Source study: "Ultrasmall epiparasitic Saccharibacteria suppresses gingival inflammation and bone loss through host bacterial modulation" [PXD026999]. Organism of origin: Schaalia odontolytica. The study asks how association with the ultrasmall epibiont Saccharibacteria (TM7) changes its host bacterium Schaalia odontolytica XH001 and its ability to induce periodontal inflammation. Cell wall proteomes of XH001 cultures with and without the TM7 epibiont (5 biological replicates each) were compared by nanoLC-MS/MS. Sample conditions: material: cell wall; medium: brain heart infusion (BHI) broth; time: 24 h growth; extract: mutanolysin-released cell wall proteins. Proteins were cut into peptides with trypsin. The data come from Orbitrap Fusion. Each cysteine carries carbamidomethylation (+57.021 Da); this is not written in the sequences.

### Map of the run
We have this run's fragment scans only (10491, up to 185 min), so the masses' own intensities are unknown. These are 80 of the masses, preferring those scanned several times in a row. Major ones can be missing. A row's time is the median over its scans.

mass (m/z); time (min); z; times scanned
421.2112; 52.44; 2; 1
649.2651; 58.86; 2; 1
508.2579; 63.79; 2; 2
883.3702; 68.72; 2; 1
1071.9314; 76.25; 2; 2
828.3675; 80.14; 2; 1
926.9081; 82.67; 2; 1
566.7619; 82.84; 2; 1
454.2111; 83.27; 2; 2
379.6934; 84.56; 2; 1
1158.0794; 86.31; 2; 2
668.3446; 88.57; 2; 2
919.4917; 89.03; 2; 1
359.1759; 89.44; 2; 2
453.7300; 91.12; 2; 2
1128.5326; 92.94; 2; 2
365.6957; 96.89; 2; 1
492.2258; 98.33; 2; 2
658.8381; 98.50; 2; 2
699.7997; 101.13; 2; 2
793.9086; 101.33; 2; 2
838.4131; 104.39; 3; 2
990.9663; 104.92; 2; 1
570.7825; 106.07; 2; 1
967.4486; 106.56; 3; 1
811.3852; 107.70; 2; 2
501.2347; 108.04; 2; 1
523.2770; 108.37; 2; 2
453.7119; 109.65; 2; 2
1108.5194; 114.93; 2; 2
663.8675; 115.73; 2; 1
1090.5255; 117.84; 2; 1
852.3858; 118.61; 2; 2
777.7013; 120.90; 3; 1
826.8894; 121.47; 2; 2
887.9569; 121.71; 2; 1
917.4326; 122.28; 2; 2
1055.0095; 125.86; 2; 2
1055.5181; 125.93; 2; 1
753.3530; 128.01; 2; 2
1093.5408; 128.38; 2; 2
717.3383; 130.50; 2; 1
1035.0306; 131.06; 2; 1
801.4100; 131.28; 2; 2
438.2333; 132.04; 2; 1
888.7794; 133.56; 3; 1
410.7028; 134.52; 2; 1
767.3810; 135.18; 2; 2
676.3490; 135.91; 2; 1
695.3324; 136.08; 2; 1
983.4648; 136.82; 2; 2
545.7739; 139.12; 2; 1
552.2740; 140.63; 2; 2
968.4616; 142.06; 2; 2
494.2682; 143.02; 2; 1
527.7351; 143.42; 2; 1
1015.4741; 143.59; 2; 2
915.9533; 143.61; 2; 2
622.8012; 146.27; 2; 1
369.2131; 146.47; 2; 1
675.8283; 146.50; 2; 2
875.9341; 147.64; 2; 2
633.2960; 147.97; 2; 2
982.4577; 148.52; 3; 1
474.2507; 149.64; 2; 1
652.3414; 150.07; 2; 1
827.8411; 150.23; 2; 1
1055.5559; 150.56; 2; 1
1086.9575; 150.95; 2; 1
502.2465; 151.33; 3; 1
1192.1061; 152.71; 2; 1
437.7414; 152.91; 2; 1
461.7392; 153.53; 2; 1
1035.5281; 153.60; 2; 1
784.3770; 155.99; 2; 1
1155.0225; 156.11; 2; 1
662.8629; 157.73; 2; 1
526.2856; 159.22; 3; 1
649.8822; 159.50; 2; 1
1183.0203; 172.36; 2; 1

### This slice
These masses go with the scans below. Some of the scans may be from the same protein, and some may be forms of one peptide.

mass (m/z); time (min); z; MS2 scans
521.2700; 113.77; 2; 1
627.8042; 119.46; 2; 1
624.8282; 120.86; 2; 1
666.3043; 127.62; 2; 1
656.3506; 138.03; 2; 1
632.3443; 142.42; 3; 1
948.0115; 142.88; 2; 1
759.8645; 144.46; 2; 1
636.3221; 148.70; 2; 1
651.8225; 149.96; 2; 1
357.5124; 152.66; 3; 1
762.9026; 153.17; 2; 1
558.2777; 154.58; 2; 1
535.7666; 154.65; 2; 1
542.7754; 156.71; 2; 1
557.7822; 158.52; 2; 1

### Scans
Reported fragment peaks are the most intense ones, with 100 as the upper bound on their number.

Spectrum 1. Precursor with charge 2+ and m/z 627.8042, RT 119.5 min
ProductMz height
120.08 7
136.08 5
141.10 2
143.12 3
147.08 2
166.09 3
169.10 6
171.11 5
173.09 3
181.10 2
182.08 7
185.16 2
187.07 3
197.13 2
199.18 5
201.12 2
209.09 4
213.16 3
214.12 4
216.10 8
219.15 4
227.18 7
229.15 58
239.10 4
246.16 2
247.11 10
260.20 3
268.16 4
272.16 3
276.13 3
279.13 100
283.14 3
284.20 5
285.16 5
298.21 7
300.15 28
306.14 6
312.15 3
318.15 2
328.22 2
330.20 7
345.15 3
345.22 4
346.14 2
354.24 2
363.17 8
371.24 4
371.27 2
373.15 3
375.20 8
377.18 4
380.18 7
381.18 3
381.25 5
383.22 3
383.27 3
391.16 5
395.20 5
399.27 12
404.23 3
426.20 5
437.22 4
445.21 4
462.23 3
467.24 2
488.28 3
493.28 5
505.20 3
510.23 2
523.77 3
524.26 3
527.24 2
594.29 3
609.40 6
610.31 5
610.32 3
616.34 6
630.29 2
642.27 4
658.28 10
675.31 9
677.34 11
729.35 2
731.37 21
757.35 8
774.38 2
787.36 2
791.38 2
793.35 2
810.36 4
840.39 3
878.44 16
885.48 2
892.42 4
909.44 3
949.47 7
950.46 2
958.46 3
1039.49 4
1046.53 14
Top candidate: [-17.0265]-QPPAFDQLEAR
Confidence: probable
Ions assigned: F immonium at 120.08, a2 at 181.10, b2 at 209.09, y2 at 246.16, b3 at 306.14, y3 at 375.20, b4 at 377.18, y4 at 488.28, y9²⁺ at 523.77, y5 at 616.34, y6 at 731.37, y7 at 878.44, y8 at 949.47, y9 at 1046.53

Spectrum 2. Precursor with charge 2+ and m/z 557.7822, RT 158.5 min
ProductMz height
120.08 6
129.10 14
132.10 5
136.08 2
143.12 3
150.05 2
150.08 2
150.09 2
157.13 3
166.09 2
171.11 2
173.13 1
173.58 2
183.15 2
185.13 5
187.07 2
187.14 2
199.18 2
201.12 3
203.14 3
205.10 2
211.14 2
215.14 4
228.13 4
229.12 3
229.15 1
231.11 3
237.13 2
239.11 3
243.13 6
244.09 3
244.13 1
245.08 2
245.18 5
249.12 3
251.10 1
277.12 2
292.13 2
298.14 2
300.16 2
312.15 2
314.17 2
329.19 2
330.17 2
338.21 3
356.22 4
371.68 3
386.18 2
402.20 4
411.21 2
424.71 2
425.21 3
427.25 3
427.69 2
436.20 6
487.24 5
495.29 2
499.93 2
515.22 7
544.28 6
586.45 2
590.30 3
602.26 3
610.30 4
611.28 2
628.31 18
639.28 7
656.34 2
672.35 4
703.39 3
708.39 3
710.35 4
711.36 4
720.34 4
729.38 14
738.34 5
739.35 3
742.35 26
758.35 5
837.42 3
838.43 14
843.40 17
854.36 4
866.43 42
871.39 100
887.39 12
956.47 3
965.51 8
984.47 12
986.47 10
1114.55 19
Top candidate: KVEGVDTHVM
Confidence: secure
Ions assigned: b2-NH3 at 211.14, y2-H2O at 231.11, y2 at 249.12, y3 at 386.18, b8-H2O²⁺ at 424.71, b8-NH3²⁺ at 425.21, y4 at 487.24, b5-H2O at 495.29, y5 at 602.26, b7-H2O at 711.36, b7 at 729.38, y7 at 758.35, a8 at 838.43, b8 at 866.43, y8 at 887.39, b9 at 965.51, y9 at 986.47, prec at 1114.55

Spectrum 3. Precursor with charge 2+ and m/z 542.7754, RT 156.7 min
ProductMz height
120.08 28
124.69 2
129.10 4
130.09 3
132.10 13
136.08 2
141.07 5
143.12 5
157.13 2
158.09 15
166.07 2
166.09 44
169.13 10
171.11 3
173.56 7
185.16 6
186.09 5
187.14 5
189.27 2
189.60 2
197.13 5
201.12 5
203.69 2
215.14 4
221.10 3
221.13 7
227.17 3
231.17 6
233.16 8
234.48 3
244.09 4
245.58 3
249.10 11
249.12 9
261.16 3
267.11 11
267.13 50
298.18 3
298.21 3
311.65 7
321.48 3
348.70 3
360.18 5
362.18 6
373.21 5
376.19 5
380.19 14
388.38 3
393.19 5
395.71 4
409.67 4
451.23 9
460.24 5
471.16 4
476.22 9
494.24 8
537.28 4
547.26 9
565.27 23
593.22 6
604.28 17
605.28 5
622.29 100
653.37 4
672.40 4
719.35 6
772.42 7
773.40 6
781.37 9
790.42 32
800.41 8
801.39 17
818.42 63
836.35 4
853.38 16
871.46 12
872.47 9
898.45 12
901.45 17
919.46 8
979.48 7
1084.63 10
Top candidate: EHLNAGPVTF
Confidence: secure
Ions assigned: F immonium at 120.08, int NA-CO at 158.09, y1 at 166.09, int PV-CO at 169.13, int NA at 186.09, int PV at 197.13, int VT at 201.12, b2-H2O at 249.10, y2-H2O at 249.12, b2 at 267.11, y2 at 267.13, int PVT at 298.18, b6²⁺ at 311.65, b7²⁺ at 360.18, b3-H2O at 362.18, b3 at 380.19, b9-H2O²⁺ at 451.23, b9²⁺ at 460.24, b4-H2O at 476.22, b4 at 494.24, a5 at 537.28, b5-H2O at 547.26, b5 at 565.27, b6-H2O at 604.28, b6-NH3 at 605.28, b6 at 622.29, b7 at 719.35, a8 at 790.42, b8-H2O at 800.41, b8-NH3 at 801.39, b8 at 818.42, b9-H2O at 901.45, b9 at 919.46

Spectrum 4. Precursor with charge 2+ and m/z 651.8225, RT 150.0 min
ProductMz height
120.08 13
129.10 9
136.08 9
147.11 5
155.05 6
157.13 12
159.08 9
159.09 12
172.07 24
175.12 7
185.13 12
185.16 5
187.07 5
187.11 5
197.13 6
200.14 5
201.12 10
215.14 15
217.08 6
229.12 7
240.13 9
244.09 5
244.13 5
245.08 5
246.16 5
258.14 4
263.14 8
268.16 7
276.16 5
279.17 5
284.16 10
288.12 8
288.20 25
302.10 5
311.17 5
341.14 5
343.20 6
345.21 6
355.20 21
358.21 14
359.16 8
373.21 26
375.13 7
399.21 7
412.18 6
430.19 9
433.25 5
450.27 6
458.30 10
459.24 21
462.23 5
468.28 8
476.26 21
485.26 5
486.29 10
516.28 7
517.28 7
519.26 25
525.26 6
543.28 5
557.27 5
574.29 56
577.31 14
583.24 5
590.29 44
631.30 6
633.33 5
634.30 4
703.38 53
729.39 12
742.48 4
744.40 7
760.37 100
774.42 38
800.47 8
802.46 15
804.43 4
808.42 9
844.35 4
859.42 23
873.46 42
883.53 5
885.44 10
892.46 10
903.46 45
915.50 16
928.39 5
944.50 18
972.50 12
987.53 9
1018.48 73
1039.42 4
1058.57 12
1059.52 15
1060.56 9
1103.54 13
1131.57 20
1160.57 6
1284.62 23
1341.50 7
Top candidate: AATDALWGGGDIR
Confidence: probable
Ions assigned: W immonium at 159.09, int GGG at 172.07, y1 at 175.12, b3 at 244.13, int ATD at 288.12, y2 at 288.20, b4-H2O at 341.14, b4 at 359.16, b5-H2O at 412.18, b5 at 430.19, y5 at 517.28, b6-H2O at 525.26, b6 at 543.28, y6-NH3 at 557.27, y6 at 574.29, y7 at 760.37, y8 at 873.46, y9 at 944.50, y10 at 1059.52, y11 at 1160.57

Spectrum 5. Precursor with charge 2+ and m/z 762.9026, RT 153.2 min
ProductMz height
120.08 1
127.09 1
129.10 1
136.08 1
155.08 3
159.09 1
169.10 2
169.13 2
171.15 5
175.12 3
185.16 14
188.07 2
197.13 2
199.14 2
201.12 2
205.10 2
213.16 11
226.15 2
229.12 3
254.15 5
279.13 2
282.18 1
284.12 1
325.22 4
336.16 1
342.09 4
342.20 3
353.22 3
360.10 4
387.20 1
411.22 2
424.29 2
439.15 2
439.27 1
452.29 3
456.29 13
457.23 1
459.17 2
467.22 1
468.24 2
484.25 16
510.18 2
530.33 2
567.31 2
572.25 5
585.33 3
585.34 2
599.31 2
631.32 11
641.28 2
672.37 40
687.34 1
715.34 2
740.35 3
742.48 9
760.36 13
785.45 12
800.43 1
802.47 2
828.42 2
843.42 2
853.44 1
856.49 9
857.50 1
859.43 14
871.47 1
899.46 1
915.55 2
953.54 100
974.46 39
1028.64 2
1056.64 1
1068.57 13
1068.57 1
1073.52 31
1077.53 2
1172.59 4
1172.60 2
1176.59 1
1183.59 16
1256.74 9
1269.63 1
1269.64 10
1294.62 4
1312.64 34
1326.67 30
Top candidate: VVGPVVDVEFPPDR
Confidence: probable
Ions assigned: F immonium at 120.08, a2 at 171.15, y1 at 175.12, b2 at 199.14, int VGP at 254.15, a4 at 325.22, b4 at 353.22, y3 at 387.20, int PVVD at 411.22, a5 at 424.29, b5 at 452.29, y4-NH3 at 467.22, y4 at 484.25, y5 at 631.32, y6 at 760.36, y7 at 859.43, y8 at 974.46, y9 at 1073.52, y10 at 1172.60, y11 at 1269.64, y12 at 1326.67

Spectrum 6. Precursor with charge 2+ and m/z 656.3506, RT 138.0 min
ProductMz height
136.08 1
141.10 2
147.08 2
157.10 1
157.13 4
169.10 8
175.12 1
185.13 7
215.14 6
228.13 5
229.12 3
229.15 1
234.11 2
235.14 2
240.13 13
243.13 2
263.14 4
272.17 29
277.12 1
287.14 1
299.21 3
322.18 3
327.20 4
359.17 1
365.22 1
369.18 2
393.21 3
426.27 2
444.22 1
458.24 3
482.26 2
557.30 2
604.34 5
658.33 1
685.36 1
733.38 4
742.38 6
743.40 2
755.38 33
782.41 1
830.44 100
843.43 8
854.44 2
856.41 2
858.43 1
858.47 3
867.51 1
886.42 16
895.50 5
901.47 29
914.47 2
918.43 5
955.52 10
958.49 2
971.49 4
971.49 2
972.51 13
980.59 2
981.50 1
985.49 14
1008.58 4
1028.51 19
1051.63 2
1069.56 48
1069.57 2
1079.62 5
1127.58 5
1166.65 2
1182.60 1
Top candidate: ALVGGATGQIGDPR
Confidence: probable
Ions assigned: a2 at 157.13, y1 at 175.12, b2 at 185.13, y2 at 272.17, y4 at 444.22, y5 at 557.30, y6 at 685.36, y7 at 742.38, y8 at 843.43, y9 at 914.47, y10 at 971.49, y11 at 1028.51, y12 at 1127.58

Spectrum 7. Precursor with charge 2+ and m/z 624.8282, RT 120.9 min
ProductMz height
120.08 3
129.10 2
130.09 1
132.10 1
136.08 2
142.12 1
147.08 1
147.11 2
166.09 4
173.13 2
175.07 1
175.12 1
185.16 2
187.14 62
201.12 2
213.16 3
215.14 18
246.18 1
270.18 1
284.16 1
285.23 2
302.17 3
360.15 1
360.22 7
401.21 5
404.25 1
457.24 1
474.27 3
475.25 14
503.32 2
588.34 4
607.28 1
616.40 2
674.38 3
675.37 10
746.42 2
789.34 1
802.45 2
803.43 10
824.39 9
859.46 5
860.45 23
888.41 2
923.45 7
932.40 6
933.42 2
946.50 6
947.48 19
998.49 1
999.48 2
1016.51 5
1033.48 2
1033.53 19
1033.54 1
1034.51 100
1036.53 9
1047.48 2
Top candidate: TISSGGASIN[+0.9840]NVK
Confidence: probable
Ions assigned: y1-H2O at 129.10, y1-NH3 at 130.09, int SS-CO at 147.08, y1 at 147.11, int IS-CO at 173.13, int SS at 175.07, a2 at 187.14, int IS at 201.12, b2 at 215.14, y2 at 246.18, b3-H2O at 284.16, b3 at 302.17, y3 at 360.22, y4-H2O at 457.24, y4 at 475.25, y5 at 588.34, y6 at 675.37, y8 at 803.43, y9 at 860.45, y10 at 947.48, y11-H2O at 1016.51, y11 at 1034.51

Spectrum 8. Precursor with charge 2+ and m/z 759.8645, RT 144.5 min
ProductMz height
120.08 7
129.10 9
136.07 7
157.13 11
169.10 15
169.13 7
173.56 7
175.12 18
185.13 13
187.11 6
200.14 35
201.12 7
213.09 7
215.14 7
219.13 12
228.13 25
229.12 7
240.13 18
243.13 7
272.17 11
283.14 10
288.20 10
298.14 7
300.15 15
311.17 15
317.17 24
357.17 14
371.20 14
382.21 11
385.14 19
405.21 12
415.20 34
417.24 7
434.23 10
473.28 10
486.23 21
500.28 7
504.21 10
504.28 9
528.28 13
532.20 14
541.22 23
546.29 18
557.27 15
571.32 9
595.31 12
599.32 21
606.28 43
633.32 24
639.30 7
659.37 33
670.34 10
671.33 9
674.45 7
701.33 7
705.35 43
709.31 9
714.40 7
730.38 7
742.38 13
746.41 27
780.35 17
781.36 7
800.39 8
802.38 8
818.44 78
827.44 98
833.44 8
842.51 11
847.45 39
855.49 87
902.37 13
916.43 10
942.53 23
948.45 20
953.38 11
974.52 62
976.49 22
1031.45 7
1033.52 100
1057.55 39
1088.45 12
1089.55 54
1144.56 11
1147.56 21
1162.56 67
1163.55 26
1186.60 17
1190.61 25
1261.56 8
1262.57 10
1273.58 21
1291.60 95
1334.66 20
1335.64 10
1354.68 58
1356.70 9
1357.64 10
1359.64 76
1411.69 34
Top candidate: NLEEGETLEVTER
Confidence: secure
Ions assigned: y1 at 175.12, a2 at 200.14, b2 at 228.13, b3 at 357.17, y3 at 405.21, y4 at 504.28, y5 at 633.32, y6 at 746.41, y7 at 847.45, y8 at 976.49, y9 at 1033.52, y10-H2O at 1144.56, y10 at 1162.56, y11-H2O at 1273.58, y11 at 1291.60

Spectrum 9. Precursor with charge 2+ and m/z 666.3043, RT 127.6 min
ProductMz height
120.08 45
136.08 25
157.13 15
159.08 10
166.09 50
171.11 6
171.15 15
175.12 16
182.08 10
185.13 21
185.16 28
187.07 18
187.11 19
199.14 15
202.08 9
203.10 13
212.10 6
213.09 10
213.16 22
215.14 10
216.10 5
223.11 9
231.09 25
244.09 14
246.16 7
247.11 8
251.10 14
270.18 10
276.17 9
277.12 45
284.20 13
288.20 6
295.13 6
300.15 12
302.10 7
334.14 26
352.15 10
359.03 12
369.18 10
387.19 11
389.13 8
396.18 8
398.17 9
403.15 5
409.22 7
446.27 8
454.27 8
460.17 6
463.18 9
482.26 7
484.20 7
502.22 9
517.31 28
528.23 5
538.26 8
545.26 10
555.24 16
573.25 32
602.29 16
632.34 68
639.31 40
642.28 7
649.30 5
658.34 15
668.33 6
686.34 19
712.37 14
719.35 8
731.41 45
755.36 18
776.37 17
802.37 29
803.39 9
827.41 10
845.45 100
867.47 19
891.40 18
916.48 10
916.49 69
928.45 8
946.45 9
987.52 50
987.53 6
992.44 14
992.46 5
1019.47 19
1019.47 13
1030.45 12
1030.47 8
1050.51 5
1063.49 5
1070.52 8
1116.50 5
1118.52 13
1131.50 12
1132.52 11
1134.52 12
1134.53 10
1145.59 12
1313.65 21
Top candidate: IASDEGISYTEF
Confidence: secure
Ions assigned: F immonium at 120.08, Y immonium at 136.08, a2 at 157.13, y1 at 166.09, b2 at 185.13, y2-H2O at 277.12, y2 at 295.13, int EGI at 300.15, int DEG at 302.10, int SYT-H2O at 334.14, int SYT at 352.15, b4-H2O at 369.18, b4 at 387.19, int SDEG at 389.13, y3 at 396.18, int ASDE at 403.15, a6 at 545.26, b6-H2O at 555.24, b6 at 573.25, a7 at 658.34, b7-H2O at 668.33, b7 at 686.34, b8-H2O at 755.36, b10-H2O at 1019.47

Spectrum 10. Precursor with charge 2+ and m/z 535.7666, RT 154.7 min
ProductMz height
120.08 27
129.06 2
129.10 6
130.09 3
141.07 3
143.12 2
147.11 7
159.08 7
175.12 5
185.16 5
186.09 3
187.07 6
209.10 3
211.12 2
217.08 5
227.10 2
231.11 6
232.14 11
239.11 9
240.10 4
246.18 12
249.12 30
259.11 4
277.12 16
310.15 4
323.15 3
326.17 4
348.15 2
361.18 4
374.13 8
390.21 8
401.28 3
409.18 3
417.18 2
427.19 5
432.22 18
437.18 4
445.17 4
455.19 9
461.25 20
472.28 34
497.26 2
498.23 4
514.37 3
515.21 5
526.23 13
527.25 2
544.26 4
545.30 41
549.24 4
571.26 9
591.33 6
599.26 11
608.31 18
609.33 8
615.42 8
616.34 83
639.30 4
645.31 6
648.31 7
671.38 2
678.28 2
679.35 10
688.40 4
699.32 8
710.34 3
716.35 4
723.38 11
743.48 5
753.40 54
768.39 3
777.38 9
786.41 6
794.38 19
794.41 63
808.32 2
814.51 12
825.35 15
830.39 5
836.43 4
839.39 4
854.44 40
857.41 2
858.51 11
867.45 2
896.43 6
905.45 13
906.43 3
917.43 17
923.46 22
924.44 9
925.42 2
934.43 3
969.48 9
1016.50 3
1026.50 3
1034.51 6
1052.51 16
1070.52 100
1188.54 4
Top candidate: TDTHAIAEGR
Confidence: secure
Ions assigned: y1 at 175.12, b2 at 217.08, y2 at 232.14, int THA at 310.15, y3 at 361.18, a4 at 427.19, y4 at 432.22, b4-H2O at 437.18, b4 at 455.19, a5 at 498.23, b5 at 526.23, prec-NH3²⁺ at 527.25, y5 at 545.30, y6 at 616.34, b6 at 639.30, b7 at 710.34, y7 at 753.40, y8-H2O at 836.43, b8 at 839.39, y8 at 854.44, y9 at 969.48, prec at 1070.52

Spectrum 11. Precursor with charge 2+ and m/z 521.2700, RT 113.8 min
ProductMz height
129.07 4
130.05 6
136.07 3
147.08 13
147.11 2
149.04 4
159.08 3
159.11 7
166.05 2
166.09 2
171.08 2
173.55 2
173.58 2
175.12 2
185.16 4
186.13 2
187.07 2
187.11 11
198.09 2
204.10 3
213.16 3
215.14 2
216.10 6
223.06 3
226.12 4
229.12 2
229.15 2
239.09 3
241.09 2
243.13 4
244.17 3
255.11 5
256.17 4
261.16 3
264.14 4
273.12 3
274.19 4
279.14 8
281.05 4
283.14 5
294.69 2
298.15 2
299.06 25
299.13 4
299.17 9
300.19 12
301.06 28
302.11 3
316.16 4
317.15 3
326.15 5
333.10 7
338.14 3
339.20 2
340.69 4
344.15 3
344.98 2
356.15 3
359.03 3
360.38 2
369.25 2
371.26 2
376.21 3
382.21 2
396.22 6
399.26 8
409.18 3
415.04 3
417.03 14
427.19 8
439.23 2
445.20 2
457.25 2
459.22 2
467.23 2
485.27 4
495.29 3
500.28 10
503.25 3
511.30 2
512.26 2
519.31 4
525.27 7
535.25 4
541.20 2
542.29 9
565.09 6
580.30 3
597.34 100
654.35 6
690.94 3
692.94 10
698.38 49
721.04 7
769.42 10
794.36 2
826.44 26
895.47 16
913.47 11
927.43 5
Top candidate: GASGATPPEVR
Confidence: secure
Ions assigned: b2 at 129.07, int AS at 159.08, y1 at 175.12, b3-H2O at 198.09, b3 at 216.10, int EV at 229.12, b4-H2O at 255.11, b4 at 273.12, y2 at 274.19, y5²⁺ at 299.17, a5 at 316.16, int SGAT at 317.15, b5-H2O at 326.15, y6-H2O²⁺ at 340.69, b5 at 344.15, y7-H2O²⁺ at 376.21, b6-H2O at 427.19, b6 at 445.20, y4 at 500.28, prec-H2O²⁺ at 512.26, y5-NH3 at 580.30, y5 at 597.34, y6 at 698.38, y7 at 769.42, y8 at 826.44, y9-H2O at 895.47, y9 at 913.47

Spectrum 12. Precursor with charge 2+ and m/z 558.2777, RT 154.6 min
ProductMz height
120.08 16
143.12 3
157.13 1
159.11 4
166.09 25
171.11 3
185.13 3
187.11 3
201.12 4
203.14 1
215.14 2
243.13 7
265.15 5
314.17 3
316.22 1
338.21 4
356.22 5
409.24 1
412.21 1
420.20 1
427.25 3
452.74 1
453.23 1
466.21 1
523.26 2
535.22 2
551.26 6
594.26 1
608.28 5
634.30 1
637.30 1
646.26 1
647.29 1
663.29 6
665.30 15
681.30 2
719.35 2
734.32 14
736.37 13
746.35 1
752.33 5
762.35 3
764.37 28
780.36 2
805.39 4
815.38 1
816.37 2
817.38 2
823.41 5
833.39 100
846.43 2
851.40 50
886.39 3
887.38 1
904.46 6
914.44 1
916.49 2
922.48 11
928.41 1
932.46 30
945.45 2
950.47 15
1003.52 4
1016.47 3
Top candidate: VAQDHGGVSVF
Confidence: secure
Ions assigned: F immonium at 120.08, a2 at 143.12, int VS-CO at 159.11, y1 at 166.09, b2 at 171.11, int VS at 187.11, y2 at 265.15, a5 at 523.26, b5 at 551.26, b6 at 608.28, a7 at 637.30, b7-H2O at 647.29, b7 at 665.30, a8 at 736.37, b8-H2O at 746.35, b8 at 764.37, y8 at 817.38, b9-H2O at 833.39, b9 at 851.40, a10 at 922.48, y9-NH3 at 928.41, b10-H2O at 932.46, y9 at 945.45, b10 at 950.47, y10 at 1016.47

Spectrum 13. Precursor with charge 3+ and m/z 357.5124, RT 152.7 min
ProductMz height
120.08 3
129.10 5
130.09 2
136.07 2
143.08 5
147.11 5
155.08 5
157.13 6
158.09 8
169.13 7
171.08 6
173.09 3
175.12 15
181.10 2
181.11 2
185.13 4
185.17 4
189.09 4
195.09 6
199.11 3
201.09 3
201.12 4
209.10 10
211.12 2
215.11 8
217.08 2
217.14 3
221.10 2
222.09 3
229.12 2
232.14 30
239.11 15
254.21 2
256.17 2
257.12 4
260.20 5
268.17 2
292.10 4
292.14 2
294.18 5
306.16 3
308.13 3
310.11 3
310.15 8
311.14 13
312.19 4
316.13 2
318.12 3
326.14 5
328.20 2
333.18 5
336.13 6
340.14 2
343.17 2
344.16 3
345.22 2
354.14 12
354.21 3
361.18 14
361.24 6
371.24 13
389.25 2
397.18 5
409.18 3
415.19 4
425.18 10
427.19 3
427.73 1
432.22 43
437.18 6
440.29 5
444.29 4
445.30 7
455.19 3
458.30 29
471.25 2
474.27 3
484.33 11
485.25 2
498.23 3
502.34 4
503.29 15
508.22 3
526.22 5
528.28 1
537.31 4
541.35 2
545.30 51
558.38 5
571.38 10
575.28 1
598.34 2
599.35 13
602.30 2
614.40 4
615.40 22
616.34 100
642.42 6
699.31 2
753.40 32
The same neutral mass as scan 10, at another charge, but 2 min earlier. Shared peaks include that scan's b5, y1, y2, y3, y4, y5, y6 and y7.
Top candidate: TDTHAIAEGR
Confidence: secure
Ions assigned: int AI-CO at 157.13, y1-NH3 at 158.09, int AE-CO at 173.09, y1 at 175.12, y3²⁺ at 181.10, int HA-CO at 181.11, int AI at 185.13, a2 at 189.09, int AE at 201.09, int HA at 209.10, int TH-CO at 211.12, y2-NH3 at 215.11, b2 at 217.08, int TH-H2O at 221.10, y2 at 232.14, int TH at 239.11, int AIA at 256.17, int THA-H2O at 292.14, int THA at 310.15, int DTH-H2O at 336.13, y3-H2O at 343.17, y3-NH3 at 344.16, int DTH at 354.14, y3 at 361.18, y4-NH3 at 415.19, int DTHA at 425.18, a4 at 427.19, y8²⁺ at 427.73, y4 at 432.22, b4-H2O at 437.18, b4 at 455.19, a5 at 498.23, b5-H2O at 508.22, b5 at 526.22, y5-NH3 at 528.28, y5 at 545.30, y6 at 616.34, y7 at 753.40

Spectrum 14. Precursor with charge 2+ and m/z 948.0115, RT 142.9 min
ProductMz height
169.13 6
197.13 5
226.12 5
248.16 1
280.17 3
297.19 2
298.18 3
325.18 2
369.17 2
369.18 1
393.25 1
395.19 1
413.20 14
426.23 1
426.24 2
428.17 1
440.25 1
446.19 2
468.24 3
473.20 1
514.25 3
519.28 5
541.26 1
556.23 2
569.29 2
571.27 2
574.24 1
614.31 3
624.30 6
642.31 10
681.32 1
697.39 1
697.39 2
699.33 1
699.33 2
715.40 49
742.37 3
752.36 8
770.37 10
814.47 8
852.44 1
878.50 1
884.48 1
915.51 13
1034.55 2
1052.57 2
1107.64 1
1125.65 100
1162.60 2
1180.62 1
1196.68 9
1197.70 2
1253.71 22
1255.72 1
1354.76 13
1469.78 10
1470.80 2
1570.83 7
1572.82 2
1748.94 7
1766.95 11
Top candidate: GAPVTDTGAPITVPVGDVTK
Confidence: secure
Ions assigned: int PV-CO at 169.13, int PV at 197.13, b3 at 226.12, y2 at 248.16, int PVT-H2O at 280.17, a4 at 297.19, int PVT at 298.18, b4 at 325.18, int PVGD at 369.18, int PVTD at 413.20, b5 at 426.23, int PVGDV at 468.24, int PVTDT at 514.25, y5 at 519.28, b6 at 541.26, int PVGDVT at 569.29, int PVTDTG at 571.27, a7 at 614.31, b7-H2O at 624.30, b7 at 642.31, b8-H2O at 681.32, y7-H2O at 697.39, b8 at 699.33, y7 at 715.40, a9 at 742.37, b9-H2O at 752.36, b9 at 770.37, y8 at 814.47, y9 at 915.51, y11-H2O at 1107.64, y11 at 1125.65, b13-H2O at 1162.60, b13 at 1180.62, y12 at 1196.68, y13 at 1253.71, y14 at 1354.76, y15 at 1469.78, y16 at 1570.83, y18-H2O at 1748.94, y18 at 1766.95

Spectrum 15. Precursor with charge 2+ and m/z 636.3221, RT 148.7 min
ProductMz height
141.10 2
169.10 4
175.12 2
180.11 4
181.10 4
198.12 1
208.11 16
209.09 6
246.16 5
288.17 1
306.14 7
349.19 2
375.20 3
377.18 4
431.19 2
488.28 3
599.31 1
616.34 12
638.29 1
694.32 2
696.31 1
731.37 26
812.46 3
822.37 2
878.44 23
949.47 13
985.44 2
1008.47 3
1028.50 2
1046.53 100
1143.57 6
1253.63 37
Compared with scan 1, the neutral mass is about 17.04 Da heavier. Shared peaks include scan 1's y2, y3, y4, y5, y6, y7, y8 and y9.
Top candidate: QPPAFDQLEAR
Confidence: secure
Ions assigned: int PA-CO at 141.10, int PA at 169.10, y1 at 175.12, a2 at 198.12, b2-H2O at 208.11, b2-NH3 at 209.09, y2 at 246.16, b3-NH3 at 306.14, y3 at 375.20, b4-NH3 at 377.18, int PAFD at 431.19, y4 at 488.28, y5-NH3 at 599.31, y5 at 616.34, b6-H2O at 638.29, y6 at 731.37, y7 at 878.44, y8 at 949.47, b9-H2O at 1008.47, y9 at 1046.53, y10 at 1143.57

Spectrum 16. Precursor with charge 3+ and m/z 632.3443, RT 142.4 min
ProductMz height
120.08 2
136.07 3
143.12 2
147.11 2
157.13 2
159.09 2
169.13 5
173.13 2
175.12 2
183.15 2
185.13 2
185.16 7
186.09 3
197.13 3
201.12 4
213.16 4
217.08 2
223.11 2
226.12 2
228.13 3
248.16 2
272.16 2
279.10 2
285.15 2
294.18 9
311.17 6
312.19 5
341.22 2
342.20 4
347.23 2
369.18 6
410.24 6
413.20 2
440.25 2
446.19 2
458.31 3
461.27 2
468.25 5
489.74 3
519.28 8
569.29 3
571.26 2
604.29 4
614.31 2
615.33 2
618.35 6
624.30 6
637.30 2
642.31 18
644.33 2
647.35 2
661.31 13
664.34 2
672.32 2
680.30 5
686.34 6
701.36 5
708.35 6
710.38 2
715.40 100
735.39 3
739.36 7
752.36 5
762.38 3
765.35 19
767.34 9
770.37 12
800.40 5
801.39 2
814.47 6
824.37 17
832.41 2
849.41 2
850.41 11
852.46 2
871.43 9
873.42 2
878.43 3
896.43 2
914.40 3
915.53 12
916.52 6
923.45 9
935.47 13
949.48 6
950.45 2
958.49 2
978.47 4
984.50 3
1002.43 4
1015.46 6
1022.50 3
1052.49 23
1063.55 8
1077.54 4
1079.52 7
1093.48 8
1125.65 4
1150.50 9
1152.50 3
The same neutral mass as scan 14, at another charge and at about the same time. Shared peaks include scan 14's b7, b9, y2, y5, y7, y8, y9 and y11.
Top candidate: GAPVTDTGAPITVPVGDVTK
Confidence: secure
Ions assigned: y1 at 147.11, b3 at 226.12, y2 at 248.16, int PIT-H2O at 294.18, int PIT at 312.19, y3 at 347.23, int PVGD at 369.18, int PVTD at 413.20, int PVGDV at 468.25, y5 at 519.28, int PVGDVT at 569.29, a7 at 614.31, y6 at 618.35, b7-H2O at 624.30, b7 at 642.31, y7 at 715.40, y15²⁺ at 735.39, b9-H2O at 752.36, b9 at 770.37, y8 at 814.47, b10-H2O at 849.41, y9 at 915.53, b12-H2O at 1063.55, y11 at 1125.65

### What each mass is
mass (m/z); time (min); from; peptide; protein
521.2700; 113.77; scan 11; GASGATPPEVR; Anthranilate synthase component 1 (A0A0V8RQN2)
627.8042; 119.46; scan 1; [-17.0265]-QPPAFDQLEAR; atpD
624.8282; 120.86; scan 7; TISSGGASIN[+0.9840]NVK; tyrS
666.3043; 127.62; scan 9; IASDEGISYTEF; tyrS
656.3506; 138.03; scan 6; ALVGGATGQIGDPR; tyrS
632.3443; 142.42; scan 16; GAPVTDTGAPITVPVGDVTK; atpD
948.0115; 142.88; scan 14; GAPVTDTGAPITVPVGDVTK; atpD
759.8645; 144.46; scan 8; NLEEGETLEVTER; atpD
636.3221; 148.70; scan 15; QPPAFDQLEAR; atpD
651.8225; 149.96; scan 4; AATDALWGGGDIR; tyrS
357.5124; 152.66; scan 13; TDTHAIAEGR; atpD
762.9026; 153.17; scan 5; VVGPVVDVEFPPDR; atpD
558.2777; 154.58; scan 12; VAQDHGGVSVF; atpD
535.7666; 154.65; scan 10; TDTHAIAEGR; atpD
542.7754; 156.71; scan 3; EHLNAGPVTF; tyrS
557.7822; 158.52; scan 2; KVEGVDTHVM; tyrS

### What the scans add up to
- Scans 1, 5, 8, 10, 12, 13, 14, 15 and 16: 6 peptides of ATP synthase subunit beta (atpD, A0A0V8RSR2). These scans cover residues 2-11, 15-28, 81-100, 112-124, 130-140 and 184-194 of its 482 residues.
- Scans 2, 3, 4, 6, 7 and 9: 6 peptides of Tyrosine--tRNA ligase (tyrS, A0A857A6H5). These scans cover residues 25-34, 68-81, 157-168, 209-218, 317-329 and 374-386 of its 420 residues.